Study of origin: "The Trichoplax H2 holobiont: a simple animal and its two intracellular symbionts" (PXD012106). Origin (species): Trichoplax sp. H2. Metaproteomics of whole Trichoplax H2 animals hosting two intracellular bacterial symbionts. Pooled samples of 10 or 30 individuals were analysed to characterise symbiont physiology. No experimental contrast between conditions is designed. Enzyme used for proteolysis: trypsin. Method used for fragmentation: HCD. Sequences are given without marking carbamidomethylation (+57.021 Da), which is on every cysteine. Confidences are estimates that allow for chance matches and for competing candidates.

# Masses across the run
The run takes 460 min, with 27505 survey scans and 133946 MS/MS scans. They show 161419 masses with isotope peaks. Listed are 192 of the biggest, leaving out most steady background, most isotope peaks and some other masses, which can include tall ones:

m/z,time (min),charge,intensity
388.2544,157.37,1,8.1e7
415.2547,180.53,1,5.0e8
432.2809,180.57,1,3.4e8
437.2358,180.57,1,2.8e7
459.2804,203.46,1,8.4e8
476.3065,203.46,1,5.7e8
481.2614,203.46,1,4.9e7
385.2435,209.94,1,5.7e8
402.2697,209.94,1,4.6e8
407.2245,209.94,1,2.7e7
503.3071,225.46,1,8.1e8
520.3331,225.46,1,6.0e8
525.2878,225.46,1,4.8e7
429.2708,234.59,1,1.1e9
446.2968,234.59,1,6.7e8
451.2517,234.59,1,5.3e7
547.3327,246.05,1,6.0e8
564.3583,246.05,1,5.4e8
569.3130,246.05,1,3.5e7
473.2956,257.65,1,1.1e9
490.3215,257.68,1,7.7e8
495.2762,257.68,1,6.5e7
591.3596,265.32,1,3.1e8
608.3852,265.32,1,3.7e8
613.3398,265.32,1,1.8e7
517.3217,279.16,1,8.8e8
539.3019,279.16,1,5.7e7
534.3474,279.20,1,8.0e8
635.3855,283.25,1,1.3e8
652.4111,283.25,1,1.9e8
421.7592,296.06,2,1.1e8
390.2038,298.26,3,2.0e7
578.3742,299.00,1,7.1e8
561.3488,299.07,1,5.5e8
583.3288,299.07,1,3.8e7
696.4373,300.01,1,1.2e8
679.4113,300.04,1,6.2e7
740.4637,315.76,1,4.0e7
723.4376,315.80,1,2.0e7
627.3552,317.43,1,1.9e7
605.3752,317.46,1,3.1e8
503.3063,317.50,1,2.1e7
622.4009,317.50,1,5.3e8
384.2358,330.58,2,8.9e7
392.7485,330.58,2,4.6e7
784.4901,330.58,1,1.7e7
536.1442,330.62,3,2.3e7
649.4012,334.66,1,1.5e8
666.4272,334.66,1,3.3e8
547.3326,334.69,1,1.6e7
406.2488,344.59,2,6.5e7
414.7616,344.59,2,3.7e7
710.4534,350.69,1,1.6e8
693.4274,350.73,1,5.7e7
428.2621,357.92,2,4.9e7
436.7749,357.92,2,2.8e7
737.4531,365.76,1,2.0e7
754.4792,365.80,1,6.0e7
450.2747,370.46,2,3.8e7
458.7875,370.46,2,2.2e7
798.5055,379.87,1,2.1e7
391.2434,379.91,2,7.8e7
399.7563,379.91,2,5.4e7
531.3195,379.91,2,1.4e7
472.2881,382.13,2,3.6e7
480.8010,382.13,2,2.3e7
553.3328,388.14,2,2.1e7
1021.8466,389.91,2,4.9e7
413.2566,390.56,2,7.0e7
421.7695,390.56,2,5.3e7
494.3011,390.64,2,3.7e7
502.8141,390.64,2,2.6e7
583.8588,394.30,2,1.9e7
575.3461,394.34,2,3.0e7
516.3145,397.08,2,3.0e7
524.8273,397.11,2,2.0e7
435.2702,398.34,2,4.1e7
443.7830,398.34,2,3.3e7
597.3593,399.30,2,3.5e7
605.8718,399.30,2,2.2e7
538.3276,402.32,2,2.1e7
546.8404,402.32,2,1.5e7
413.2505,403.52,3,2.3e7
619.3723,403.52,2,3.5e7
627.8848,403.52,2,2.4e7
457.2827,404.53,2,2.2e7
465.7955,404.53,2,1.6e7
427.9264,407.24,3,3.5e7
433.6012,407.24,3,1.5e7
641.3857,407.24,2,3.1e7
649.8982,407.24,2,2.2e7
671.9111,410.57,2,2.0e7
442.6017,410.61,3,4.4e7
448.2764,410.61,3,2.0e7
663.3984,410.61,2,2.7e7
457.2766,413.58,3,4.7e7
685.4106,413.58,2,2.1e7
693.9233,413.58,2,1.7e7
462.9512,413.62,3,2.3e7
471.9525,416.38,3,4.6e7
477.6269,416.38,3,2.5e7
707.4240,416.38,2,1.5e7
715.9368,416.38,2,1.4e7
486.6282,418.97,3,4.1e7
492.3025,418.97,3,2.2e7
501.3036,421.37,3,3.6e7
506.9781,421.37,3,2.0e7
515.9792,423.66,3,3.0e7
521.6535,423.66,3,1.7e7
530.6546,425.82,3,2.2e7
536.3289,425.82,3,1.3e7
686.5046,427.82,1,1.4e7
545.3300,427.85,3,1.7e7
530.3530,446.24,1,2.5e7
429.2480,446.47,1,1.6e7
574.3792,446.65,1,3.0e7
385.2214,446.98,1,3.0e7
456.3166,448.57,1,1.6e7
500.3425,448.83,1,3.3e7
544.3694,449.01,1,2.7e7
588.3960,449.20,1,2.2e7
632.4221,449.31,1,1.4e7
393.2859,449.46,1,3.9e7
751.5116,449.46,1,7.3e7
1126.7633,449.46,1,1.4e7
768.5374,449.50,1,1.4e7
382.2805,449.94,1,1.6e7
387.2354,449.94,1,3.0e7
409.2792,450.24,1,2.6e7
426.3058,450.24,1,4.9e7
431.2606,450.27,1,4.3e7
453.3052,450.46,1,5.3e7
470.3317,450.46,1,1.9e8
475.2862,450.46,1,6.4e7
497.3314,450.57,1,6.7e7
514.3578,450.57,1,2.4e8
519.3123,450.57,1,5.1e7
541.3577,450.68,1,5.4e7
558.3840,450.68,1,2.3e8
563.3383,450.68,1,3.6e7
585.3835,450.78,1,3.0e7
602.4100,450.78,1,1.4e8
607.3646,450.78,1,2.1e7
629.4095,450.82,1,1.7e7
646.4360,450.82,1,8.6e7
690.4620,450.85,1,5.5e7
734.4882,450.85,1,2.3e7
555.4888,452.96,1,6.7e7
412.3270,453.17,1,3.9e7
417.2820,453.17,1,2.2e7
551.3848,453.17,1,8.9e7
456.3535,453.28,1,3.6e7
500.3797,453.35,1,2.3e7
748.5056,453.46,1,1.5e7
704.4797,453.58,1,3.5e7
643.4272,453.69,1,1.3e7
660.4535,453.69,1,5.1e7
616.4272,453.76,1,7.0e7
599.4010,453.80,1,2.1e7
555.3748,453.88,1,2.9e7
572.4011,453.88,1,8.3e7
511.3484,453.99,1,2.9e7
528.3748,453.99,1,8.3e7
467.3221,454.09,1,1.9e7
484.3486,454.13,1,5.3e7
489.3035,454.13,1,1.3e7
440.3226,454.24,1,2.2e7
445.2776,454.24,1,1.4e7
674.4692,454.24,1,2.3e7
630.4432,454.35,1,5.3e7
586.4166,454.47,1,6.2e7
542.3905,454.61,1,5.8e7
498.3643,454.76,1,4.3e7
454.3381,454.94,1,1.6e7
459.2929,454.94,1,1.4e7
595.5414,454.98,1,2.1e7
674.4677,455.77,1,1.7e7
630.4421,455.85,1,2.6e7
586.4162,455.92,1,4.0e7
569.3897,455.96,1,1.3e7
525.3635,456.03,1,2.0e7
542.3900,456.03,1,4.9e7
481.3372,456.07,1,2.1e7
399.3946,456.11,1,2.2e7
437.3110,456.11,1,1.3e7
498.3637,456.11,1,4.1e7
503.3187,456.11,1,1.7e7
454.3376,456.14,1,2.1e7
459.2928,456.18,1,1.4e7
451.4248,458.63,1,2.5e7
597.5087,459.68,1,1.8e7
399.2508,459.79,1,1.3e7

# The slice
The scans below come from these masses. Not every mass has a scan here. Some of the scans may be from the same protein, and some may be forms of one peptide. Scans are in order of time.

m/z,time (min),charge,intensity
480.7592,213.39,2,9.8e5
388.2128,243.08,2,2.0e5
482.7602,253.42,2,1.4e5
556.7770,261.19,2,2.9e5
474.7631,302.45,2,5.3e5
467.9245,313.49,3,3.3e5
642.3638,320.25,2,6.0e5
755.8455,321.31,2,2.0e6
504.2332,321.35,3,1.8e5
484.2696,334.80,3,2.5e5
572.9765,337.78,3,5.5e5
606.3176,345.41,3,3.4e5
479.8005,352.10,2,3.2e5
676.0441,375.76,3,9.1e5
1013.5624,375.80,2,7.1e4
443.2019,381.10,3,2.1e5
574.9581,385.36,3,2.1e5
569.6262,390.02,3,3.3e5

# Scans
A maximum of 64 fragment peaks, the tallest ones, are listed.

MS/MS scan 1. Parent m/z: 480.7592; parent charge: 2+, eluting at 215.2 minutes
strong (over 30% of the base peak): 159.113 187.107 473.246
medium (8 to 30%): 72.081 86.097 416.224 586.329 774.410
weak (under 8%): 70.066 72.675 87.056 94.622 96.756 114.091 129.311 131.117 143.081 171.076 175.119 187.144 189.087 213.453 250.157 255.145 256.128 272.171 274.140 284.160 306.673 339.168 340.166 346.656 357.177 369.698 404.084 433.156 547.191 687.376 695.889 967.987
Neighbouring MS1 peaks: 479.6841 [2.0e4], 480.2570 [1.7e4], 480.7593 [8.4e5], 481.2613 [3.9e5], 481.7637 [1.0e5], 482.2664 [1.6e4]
Top candidate: SVSTIGGSPR
Assignment confidence: 0.99
Ions assigned: 70.066 immonium P; 72.081 immonium V; 86.097 immonium L/I; 159.113 a2; 171.076 int ST-H2O; 175.119 y1; 187.107 b2; 189.087 int ST; 255.145 y2-NH3; 256.128 b3-H2O; 272.171 y2; 274.140 b3; 357.177 b4-H2O; 416.224 y4; 473.246 y5; 586.329 y6; 687.376 y7; 774.410 y8

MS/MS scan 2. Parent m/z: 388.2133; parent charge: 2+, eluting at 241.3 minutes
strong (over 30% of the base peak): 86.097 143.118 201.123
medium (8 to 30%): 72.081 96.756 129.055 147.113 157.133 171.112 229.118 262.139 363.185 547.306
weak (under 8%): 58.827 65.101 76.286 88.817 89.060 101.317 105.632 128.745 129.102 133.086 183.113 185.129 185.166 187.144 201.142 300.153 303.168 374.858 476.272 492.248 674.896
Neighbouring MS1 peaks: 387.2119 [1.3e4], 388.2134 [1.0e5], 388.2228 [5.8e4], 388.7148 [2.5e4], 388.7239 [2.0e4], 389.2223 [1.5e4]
Top candidate: DLAITDK
Assignment confidence: 0.95
Ions assigned: 86.097 immonium L/I; 129.102 y1-H2O; 147.113 y1; 157.133 int LA-CO; 185.129 int LA; 201.123 a2; 229.118 b2; 262.139 y2; 300.153 b3; 363.185 y3; 476.272 y4; 547.306 y5

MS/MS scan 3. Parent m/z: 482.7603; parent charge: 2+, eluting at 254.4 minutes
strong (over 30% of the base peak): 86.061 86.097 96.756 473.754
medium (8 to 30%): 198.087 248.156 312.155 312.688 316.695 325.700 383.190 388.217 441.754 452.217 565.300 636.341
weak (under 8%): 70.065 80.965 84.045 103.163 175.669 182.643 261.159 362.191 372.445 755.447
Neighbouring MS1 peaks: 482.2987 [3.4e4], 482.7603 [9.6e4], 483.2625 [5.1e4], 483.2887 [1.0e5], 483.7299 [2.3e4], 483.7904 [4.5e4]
Top candidate: QSLALGM(+15.99)TK
Assignment confidence: 0.99
Ions assigned: 84.045 immonium Q-NH3; 86.097 immonium L/I; 198.087 b2-H2O; 248.156 y2; 312.155 b3-NH3; 383.190 b4-NH3; 388.217 y4-CH4SO; 452.217 y4; 473.754 p-H2O 2+; 565.300 y5; 636.341 y6

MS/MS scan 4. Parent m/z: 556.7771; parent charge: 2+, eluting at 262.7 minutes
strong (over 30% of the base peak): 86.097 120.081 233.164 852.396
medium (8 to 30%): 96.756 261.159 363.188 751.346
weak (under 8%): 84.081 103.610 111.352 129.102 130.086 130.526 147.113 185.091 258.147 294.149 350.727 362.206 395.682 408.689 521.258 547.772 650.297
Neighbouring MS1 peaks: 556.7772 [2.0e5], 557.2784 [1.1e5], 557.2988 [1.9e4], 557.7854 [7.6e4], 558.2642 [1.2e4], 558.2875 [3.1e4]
Top candidate: FLTTESASEK
Assignment confidence: 0.99
Ions assigned: 84.081 immonium K-NH3; 86.097 immonium L/I; 120.081 immonium F; 129.102 y1-H2O; 130.086 y1-NH3; 147.113 y1; 233.164 a2; 258.147 y2-H2O; 261.159 b2; 362.206 b3; 363.188 y3; 521.258 y5; 547.772 p-H2O 2+; 650.297 y6; 751.346 y7; 852.396 y8

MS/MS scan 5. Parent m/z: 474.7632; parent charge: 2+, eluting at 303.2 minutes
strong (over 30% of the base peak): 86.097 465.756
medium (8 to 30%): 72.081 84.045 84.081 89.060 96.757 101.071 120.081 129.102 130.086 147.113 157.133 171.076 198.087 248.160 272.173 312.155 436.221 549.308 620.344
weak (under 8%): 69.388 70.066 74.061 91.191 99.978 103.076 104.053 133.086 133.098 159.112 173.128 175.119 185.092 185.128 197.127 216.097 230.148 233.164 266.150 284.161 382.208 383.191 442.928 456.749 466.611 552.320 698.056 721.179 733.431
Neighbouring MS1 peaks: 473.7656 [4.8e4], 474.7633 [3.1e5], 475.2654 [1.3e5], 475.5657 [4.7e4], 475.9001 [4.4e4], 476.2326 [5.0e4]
Against scan 3, the neutral mass is about 15.99 Da lighter. Shared peaks include scan 3's y2. Moved by the same mass: scan 3's y4 to 436.221, y5 to 549.308, y6 to 620.344.
Top candidate: QSLALGMTK
Assignment confidence: 0.99
Ions assigned: 74.061 immonium T; 84.045 immonium Q-NH3; 84.081 immonium K-NH3; 86.097 immonium L/I; 101.071 a1; 104.053 immonium M; 129.102 y1-H2O; 130.086 y1-NH3; 147.113 y1; 157.133 int LA-CO; 185.128 int LA; 198.087 b2-H2O; 216.097 b2; 230.148 y2-H2O; 248.160 y2; 266.150 y5-H2O 2+; 312.155 b3-NH3; 382.208 b4-H2O; 383.191 b4-NH3; 436.221 y4; 465.756 p-H2O 2+; 549.308 y5; 552.320 b6-H2O; 620.344 y6; 733.431 y7

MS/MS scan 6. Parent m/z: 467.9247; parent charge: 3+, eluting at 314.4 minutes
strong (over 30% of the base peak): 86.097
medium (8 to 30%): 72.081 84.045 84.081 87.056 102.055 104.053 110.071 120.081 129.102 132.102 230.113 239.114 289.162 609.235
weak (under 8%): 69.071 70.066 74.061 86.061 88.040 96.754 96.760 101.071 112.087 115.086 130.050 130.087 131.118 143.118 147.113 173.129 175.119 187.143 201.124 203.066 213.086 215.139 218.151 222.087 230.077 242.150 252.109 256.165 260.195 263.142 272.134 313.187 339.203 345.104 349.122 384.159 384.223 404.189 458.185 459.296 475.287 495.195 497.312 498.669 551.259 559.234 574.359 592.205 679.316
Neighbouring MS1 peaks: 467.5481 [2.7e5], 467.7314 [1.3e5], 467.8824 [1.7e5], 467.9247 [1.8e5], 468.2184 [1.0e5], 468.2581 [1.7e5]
Top candidate: LQAALESDVNTLK
Assignment confidence: 0.99
Ions assigned: 72.081 immonium V; 74.061 y1 2+; 84.045 immonium E-H2O; 84.081 immonium K-NH3; 86.097 immonium L/I; 87.056 immonium N; 88.040 immonium D; 101.071 immonium Q; 102.055 immonium E; 129.102 y1-H2O; 130.087 y1-NH3; 147.113 y1; 242.150 b2; 256.165 int AAL; 260.195 y2; 313.187 b3; 384.223 b4; 475.287 y4; 497.312 b5; 574.359 y5
Probably co-isolated: HNDQNLQFDNR/3 at m/z 467.55, with 175.119 y1; 252.109 b2; 289.162 y2; 404.189 y3; 495.195 b4; 551.259 y4; 609.235 b5; 679.316 y5

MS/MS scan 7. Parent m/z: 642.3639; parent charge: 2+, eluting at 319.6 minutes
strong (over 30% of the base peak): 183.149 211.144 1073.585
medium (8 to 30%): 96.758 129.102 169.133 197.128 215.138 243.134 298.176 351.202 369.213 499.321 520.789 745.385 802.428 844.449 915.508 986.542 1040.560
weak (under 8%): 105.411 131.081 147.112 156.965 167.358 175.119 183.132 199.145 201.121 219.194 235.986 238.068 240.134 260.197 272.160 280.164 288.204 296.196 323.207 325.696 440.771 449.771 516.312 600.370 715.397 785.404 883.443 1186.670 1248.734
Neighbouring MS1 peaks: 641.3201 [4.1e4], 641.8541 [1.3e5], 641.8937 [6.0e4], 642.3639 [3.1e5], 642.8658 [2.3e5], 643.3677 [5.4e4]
Top candidate: PISALSDTPAAIK
Assignment confidence: 0.99
Ions assigned: 129.102 y1-H2O; 147.112 y1; 183.149 a2; 201.121 int IS; 211.144 b2; 240.134 int PAA; 260.197 y2; 272.160 int ISA; 280.164 b3-H2O; 298.176 b3; 351.202 b4-H2O; 369.213 b4; 499.321 y5; 600.370 y6; 715.397 y7; 785.404 b8; 802.428 y8; 915.508 y9; 986.542 y10; 1073.585 y11; 1186.670 y12

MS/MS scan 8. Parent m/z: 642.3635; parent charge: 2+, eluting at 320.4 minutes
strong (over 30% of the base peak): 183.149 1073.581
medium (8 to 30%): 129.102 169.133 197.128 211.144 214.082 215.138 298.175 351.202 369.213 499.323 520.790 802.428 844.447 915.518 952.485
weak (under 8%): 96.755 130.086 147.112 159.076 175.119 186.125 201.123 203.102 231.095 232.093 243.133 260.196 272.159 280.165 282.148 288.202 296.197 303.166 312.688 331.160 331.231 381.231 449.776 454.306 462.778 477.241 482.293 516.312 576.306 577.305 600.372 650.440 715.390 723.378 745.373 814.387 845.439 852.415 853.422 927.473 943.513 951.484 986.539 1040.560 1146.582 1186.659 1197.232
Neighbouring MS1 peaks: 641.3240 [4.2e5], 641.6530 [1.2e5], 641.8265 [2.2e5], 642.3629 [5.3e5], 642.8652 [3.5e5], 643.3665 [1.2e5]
Same precursor as scan 7. Shared peaks include that scan's y5, y6, y7, y8, y9, y10, y11 and y12.
Top candidate: PISALSDTPAAIK
Assignment confidence: 0.99
Ions assigned: 129.102 y1-H2O; 130.086 y1-NH3; 147.112 y1; 159.076 int SA; 183.149 a2; 201.123 int IS; 211.144 b2; 260.196 y2; 272.159 int ISA; 280.165 b3-H2O; 298.175 b3; 331.231 y3; 351.202 b4-H2O; 369.213 b4; 482.293 b5; 499.323 y5; 600.372 y6; 715.390 y7; 802.428 y8; 915.518 y9; 986.539 y10; 1073.581 y11; 1186.659 y12

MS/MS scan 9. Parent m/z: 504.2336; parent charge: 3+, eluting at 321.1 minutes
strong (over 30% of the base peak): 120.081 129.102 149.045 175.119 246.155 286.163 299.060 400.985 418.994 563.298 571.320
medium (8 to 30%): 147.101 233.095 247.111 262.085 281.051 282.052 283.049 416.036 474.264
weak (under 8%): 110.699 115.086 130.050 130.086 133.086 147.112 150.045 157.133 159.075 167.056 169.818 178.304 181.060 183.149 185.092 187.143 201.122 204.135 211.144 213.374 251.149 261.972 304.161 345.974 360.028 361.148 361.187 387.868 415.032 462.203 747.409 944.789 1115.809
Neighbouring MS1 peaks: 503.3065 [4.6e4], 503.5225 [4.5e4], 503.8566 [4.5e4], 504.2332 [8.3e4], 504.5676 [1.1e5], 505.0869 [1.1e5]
Top candidate: NM(+15.99)VTSDFEPLDAR
Assignment confidence: 0.99
Ions assigned: 120.081 immonium F; 175.119 y1; 183.149 int PL-CO; 201.122 int VT; 211.144 int PL; 246.155 y2; 247.111 int M(+15.99)V; 262.085 b2; 286.163 y5 2+; 361.148 b3; 361.187 y3; 462.203 b4; 474.264 y4; 571.320 y5

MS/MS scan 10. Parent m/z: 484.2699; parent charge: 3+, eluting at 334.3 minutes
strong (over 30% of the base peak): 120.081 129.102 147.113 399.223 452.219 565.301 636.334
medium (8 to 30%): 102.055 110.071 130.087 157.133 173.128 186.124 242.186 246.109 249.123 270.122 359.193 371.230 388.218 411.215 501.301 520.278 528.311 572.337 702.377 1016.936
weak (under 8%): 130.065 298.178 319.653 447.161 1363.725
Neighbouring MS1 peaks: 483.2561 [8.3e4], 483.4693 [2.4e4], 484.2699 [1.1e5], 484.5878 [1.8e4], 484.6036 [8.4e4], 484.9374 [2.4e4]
Compared with scan 3, this peptide measures about 486.28 Da heavier. Shared peaks include that scan's y4, y5 and y6.
Top candidate: SGTIKQSLALGM(+15.99)TK
Assignment confidence: 0.98
Ions assigned: 129.102 y1-H2O; 130.087 y1-NH3; 147.113 y1; 242.186 int IK; 246.109 b3; 359.193 b4; 388.218 y4-CH4SO; 399.223 b8-H2O 2+; 452.219 y4; 501.301 y5-CH4SO; 565.301 y5; 572.337 y6-CH4SO; 636.334 y6; 702.377 b7

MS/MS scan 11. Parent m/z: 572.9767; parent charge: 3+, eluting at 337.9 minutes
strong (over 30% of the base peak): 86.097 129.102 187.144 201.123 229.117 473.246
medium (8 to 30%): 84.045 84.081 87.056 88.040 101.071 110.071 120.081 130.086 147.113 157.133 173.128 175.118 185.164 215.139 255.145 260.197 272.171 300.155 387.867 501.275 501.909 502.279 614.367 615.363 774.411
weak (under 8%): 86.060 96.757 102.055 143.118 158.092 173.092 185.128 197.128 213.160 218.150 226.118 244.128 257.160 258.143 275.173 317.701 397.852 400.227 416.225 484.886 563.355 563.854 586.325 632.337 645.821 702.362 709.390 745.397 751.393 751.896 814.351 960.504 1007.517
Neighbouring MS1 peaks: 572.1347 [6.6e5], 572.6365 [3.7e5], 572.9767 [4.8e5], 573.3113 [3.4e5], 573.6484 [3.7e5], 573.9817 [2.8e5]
Compared with scan 1, the neutral mass is about 756.40 Da heavier. Shared peaks include scan 1's y1, y2, y4, y5, y6 and y8.
Top candidate: DLAITDKSVSTIGGSPR
Assignment confidence: 0.99
Ions assigned: 84.081 immonium K-NH3; 86.097 immonium L/I; 88.040 a1; 158.092 y1-NH3; 175.118 y1; 201.123 a2; 229.117 b2; 255.145 y2-NH3; 272.171 y2; 300.155 b3; 416.225 y4; 473.246 y5; 586.325 y6; 709.390 y14 2+; 774.411 y8; 960.504 y10

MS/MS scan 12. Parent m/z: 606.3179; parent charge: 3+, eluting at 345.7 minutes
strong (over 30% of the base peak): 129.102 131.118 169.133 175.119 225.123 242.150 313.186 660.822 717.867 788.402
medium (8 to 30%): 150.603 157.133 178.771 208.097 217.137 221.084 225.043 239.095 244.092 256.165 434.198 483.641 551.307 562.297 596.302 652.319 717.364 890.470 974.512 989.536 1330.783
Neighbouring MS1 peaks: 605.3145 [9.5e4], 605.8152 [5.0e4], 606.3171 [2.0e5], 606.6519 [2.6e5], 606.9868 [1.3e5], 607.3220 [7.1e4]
Against scan 6, this peptide measures about 415.18 Da heavier. Recurring here: scan 6's b2 and b3. Moved by the same mass: that scan's y1 to 562.297 (y5 here), y4 to 890.470 (y8 here), y5 to 989.536 (y9 here).
Top candidate: LQAALESDVNTLKSGDR
Assignment confidence: 0.99
Ions assigned: 175.119 y1; 225.123 b2-NH3; 242.150 b2; 256.165 int AAL; 313.186 b3; 434.198 y4; 562.297 y5; 596.302 y11 2+; 660.822 y12 2+; 717.364 y13 2+; 717.867 y13 2+ 13C; 788.402 y15 2+; 890.470 y8; 989.536 y9

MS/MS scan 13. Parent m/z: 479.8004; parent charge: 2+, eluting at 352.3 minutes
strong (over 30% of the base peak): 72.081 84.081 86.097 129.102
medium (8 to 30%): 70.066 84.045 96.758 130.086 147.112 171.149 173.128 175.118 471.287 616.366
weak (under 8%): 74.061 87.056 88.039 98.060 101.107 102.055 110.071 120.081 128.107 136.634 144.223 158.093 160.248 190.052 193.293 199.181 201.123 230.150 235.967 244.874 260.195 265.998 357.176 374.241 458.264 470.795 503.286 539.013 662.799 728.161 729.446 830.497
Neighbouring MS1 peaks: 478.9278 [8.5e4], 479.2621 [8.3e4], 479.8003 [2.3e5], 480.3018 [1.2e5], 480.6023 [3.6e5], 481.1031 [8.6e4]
Top candidate: KTILENIK
Assignment confidence: 0.99
Ions assigned: 74.061 immonium T; 84.045 immonium E-H2O; 84.081 immonium K-NH3; 86.097 immonium L/I; 87.056 immonium N; 101.107 a1; 102.055 immonium E; 129.102 y1-H2O; 130.086 y1-NH3; 147.112 y1; 230.150 b2; 260.195 y2; 357.176 int LEN; 374.241 y3; 470.795 p-H2O 2+; 471.287 p-NH3 2+; 503.286 y4; 616.366 y5; 729.446 y6; 830.497 y7

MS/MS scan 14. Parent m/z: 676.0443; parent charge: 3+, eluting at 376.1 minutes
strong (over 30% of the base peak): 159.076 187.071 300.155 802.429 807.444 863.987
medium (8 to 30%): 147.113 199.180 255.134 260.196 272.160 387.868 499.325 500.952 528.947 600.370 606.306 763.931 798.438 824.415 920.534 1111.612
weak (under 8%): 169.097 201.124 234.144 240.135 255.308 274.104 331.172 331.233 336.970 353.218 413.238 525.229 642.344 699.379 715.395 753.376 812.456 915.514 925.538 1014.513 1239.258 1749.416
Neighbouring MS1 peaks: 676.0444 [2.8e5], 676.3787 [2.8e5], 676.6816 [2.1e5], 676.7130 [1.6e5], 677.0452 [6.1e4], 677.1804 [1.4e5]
Compared with scan 7, this peptide measures about 742.40 Da heavier. Recurring here: that scan's y1, y2, y5, y6, y7, y8 and y9. Moved by the same mass: that scan's b4 to 1111.612 (b11 here).
Top candidate: DALISSRPISALSDTPAAIK
Assignment confidence: 0.99
Ions assigned: 147.113 y1; 159.076 a2; 169.097 int PA; 187.071 b2; 201.124 int IS; 240.135 int PAA; 260.196 y2; 272.160 a3; 300.155 b3; 331.172 int SSR; 331.233 y3; 353.218 int PAAI; 413.238 b4; 499.325 y5; 600.370 y6; 715.395 y7; 763.931 y15 2+; 798.438 y16-H2O 2+; 802.429 y8; 807.444 y16 2+; 863.987 y17 2+; 915.514 y9; 920.534 y18 2+; 1111.612 b11

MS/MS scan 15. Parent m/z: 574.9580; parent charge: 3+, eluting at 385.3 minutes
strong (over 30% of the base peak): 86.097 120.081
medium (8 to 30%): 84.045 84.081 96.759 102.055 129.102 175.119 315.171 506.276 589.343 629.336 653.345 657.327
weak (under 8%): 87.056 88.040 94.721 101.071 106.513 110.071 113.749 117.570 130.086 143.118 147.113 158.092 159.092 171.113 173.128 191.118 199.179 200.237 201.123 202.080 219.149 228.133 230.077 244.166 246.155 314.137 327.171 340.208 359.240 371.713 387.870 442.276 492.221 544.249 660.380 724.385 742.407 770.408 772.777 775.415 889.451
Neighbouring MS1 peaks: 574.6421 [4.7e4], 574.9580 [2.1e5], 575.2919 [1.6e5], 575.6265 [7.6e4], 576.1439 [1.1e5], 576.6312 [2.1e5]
Top candidate: SGDRAGLINDAFM(+15.99)LAR
Assignment confidence: 0.99
Ions assigned: 86.097 immonium L/I; 87.056 immonium N; 88.040 immonium D; 120.081 immonium F; 143.118 int GL-CO; 158.092 y1-NH3; 171.113 int GL; 175.119 y1; 228.133 int IN; 230.077 int ND; 246.155 y2; 327.171 y5 2+; 359.240 y3; 442.276 y4-CH4SO; 506.276 y4; 544.249 b6; 589.343 y5-CH4SO; 629.336 a7; 653.345 y5; 657.327 b7; 660.380 y6-CH4SO; 724.385 y6; 770.408 b8; 775.415 y7-CH4SO; 889.451 y8-CH4SO

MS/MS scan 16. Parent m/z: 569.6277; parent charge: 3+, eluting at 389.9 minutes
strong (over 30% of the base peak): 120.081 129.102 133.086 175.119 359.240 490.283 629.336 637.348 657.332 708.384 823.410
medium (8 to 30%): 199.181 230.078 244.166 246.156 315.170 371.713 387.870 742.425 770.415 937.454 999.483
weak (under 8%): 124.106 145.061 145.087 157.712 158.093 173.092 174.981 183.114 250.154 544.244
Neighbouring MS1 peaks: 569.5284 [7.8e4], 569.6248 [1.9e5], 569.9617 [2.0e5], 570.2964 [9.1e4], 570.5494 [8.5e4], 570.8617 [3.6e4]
Compared with scan 15, the neutral mass is about 15.99 Da lighter. Recurring here: that scan's b6, b7, b8, y1, y2 and y3. Shifted by that mass: that scan's y4 to 490.283, y5 to 637.348, y6 to 708.384.
Top candidate: SGDRAGLINDAFMLAR
Assignment confidence: 0.99
Ions assigned: 120.081 immonium F; 145.061 b2; 158.093 y1-NH3; 175.119 y1; 230.078 int ND; 246.156 y2; 359.240 y3; 490.283 y4; 544.244 b6; 629.336 a7; 637.348 y5; 657.332 b7; 708.384 y6; 770.415 b8; 823.410 y7; 937.454 y8; 999.483 b10

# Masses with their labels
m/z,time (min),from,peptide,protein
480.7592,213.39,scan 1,SVSTIGGSPR,Aminopeptidase (B3S7T8)
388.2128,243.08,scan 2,DLAITDK,Aminopeptidase (B3S7T8)
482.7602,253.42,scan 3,QSLALGM(+15.99)TK,Aminopeptidase (B3S7T8)
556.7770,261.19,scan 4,FLTTESASEK,Aminopeptidase (B3S7T8)
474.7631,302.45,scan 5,QSLALGMTK,Aminopeptidase (B3S7T8)
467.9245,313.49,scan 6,LQAALESDVNTLK,Aminopeptidase (B3S7T8)
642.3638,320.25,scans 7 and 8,PISALSDTPAAIK,Aminopeptidase (B3S7T8)
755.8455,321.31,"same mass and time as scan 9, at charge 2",NM(+15.99)VTSDFEPLDAR,Aminopeptidase (B3S7T8)
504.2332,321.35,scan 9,NM(+15.99)VTSDFEPLDAR,Aminopeptidase (B3S7T8)
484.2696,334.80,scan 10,SGTIKQSLALGM(+15.99)TK,Aminopeptidase (B3S7T8)
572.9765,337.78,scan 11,DLAITDKSVSTIGGSPR,Aminopeptidase (B3S7T8)
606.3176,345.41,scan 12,LQAALESDVNTLKSGDR,Aminopeptidase (B3S7T8)
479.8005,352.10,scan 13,KTILENIK,Aminopeptidase (B3S7T8)
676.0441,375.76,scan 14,DALISSRPISALSDTPAAIK,Aminopeptidase (B3S7T8)
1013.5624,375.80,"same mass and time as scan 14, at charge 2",DALISSRPISALSDTPAAIK,Aminopeptidase (B3S7T8)
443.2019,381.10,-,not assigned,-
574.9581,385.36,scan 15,SGDRAGLINDAFM(+15.99)LAR,Aminopeptidase (B3S7T8)
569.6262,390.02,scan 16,SGDRAGLINDAFMLAR,Aminopeptidase (B3S7T8)

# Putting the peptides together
- Scans 1, 2, 3, 4, 5, 6, 7, 8, 9, 10, 11, 12, 13, 14, 15 and 16: 13 peptides of Aminopeptidase (TRIADDRAFT_36517, B3S7T8, Trichoplax adhaerens). These scans cover residues 50-66, 127-139, 367-386, 558-600, 724-733 and 844-851 of its 874 residues.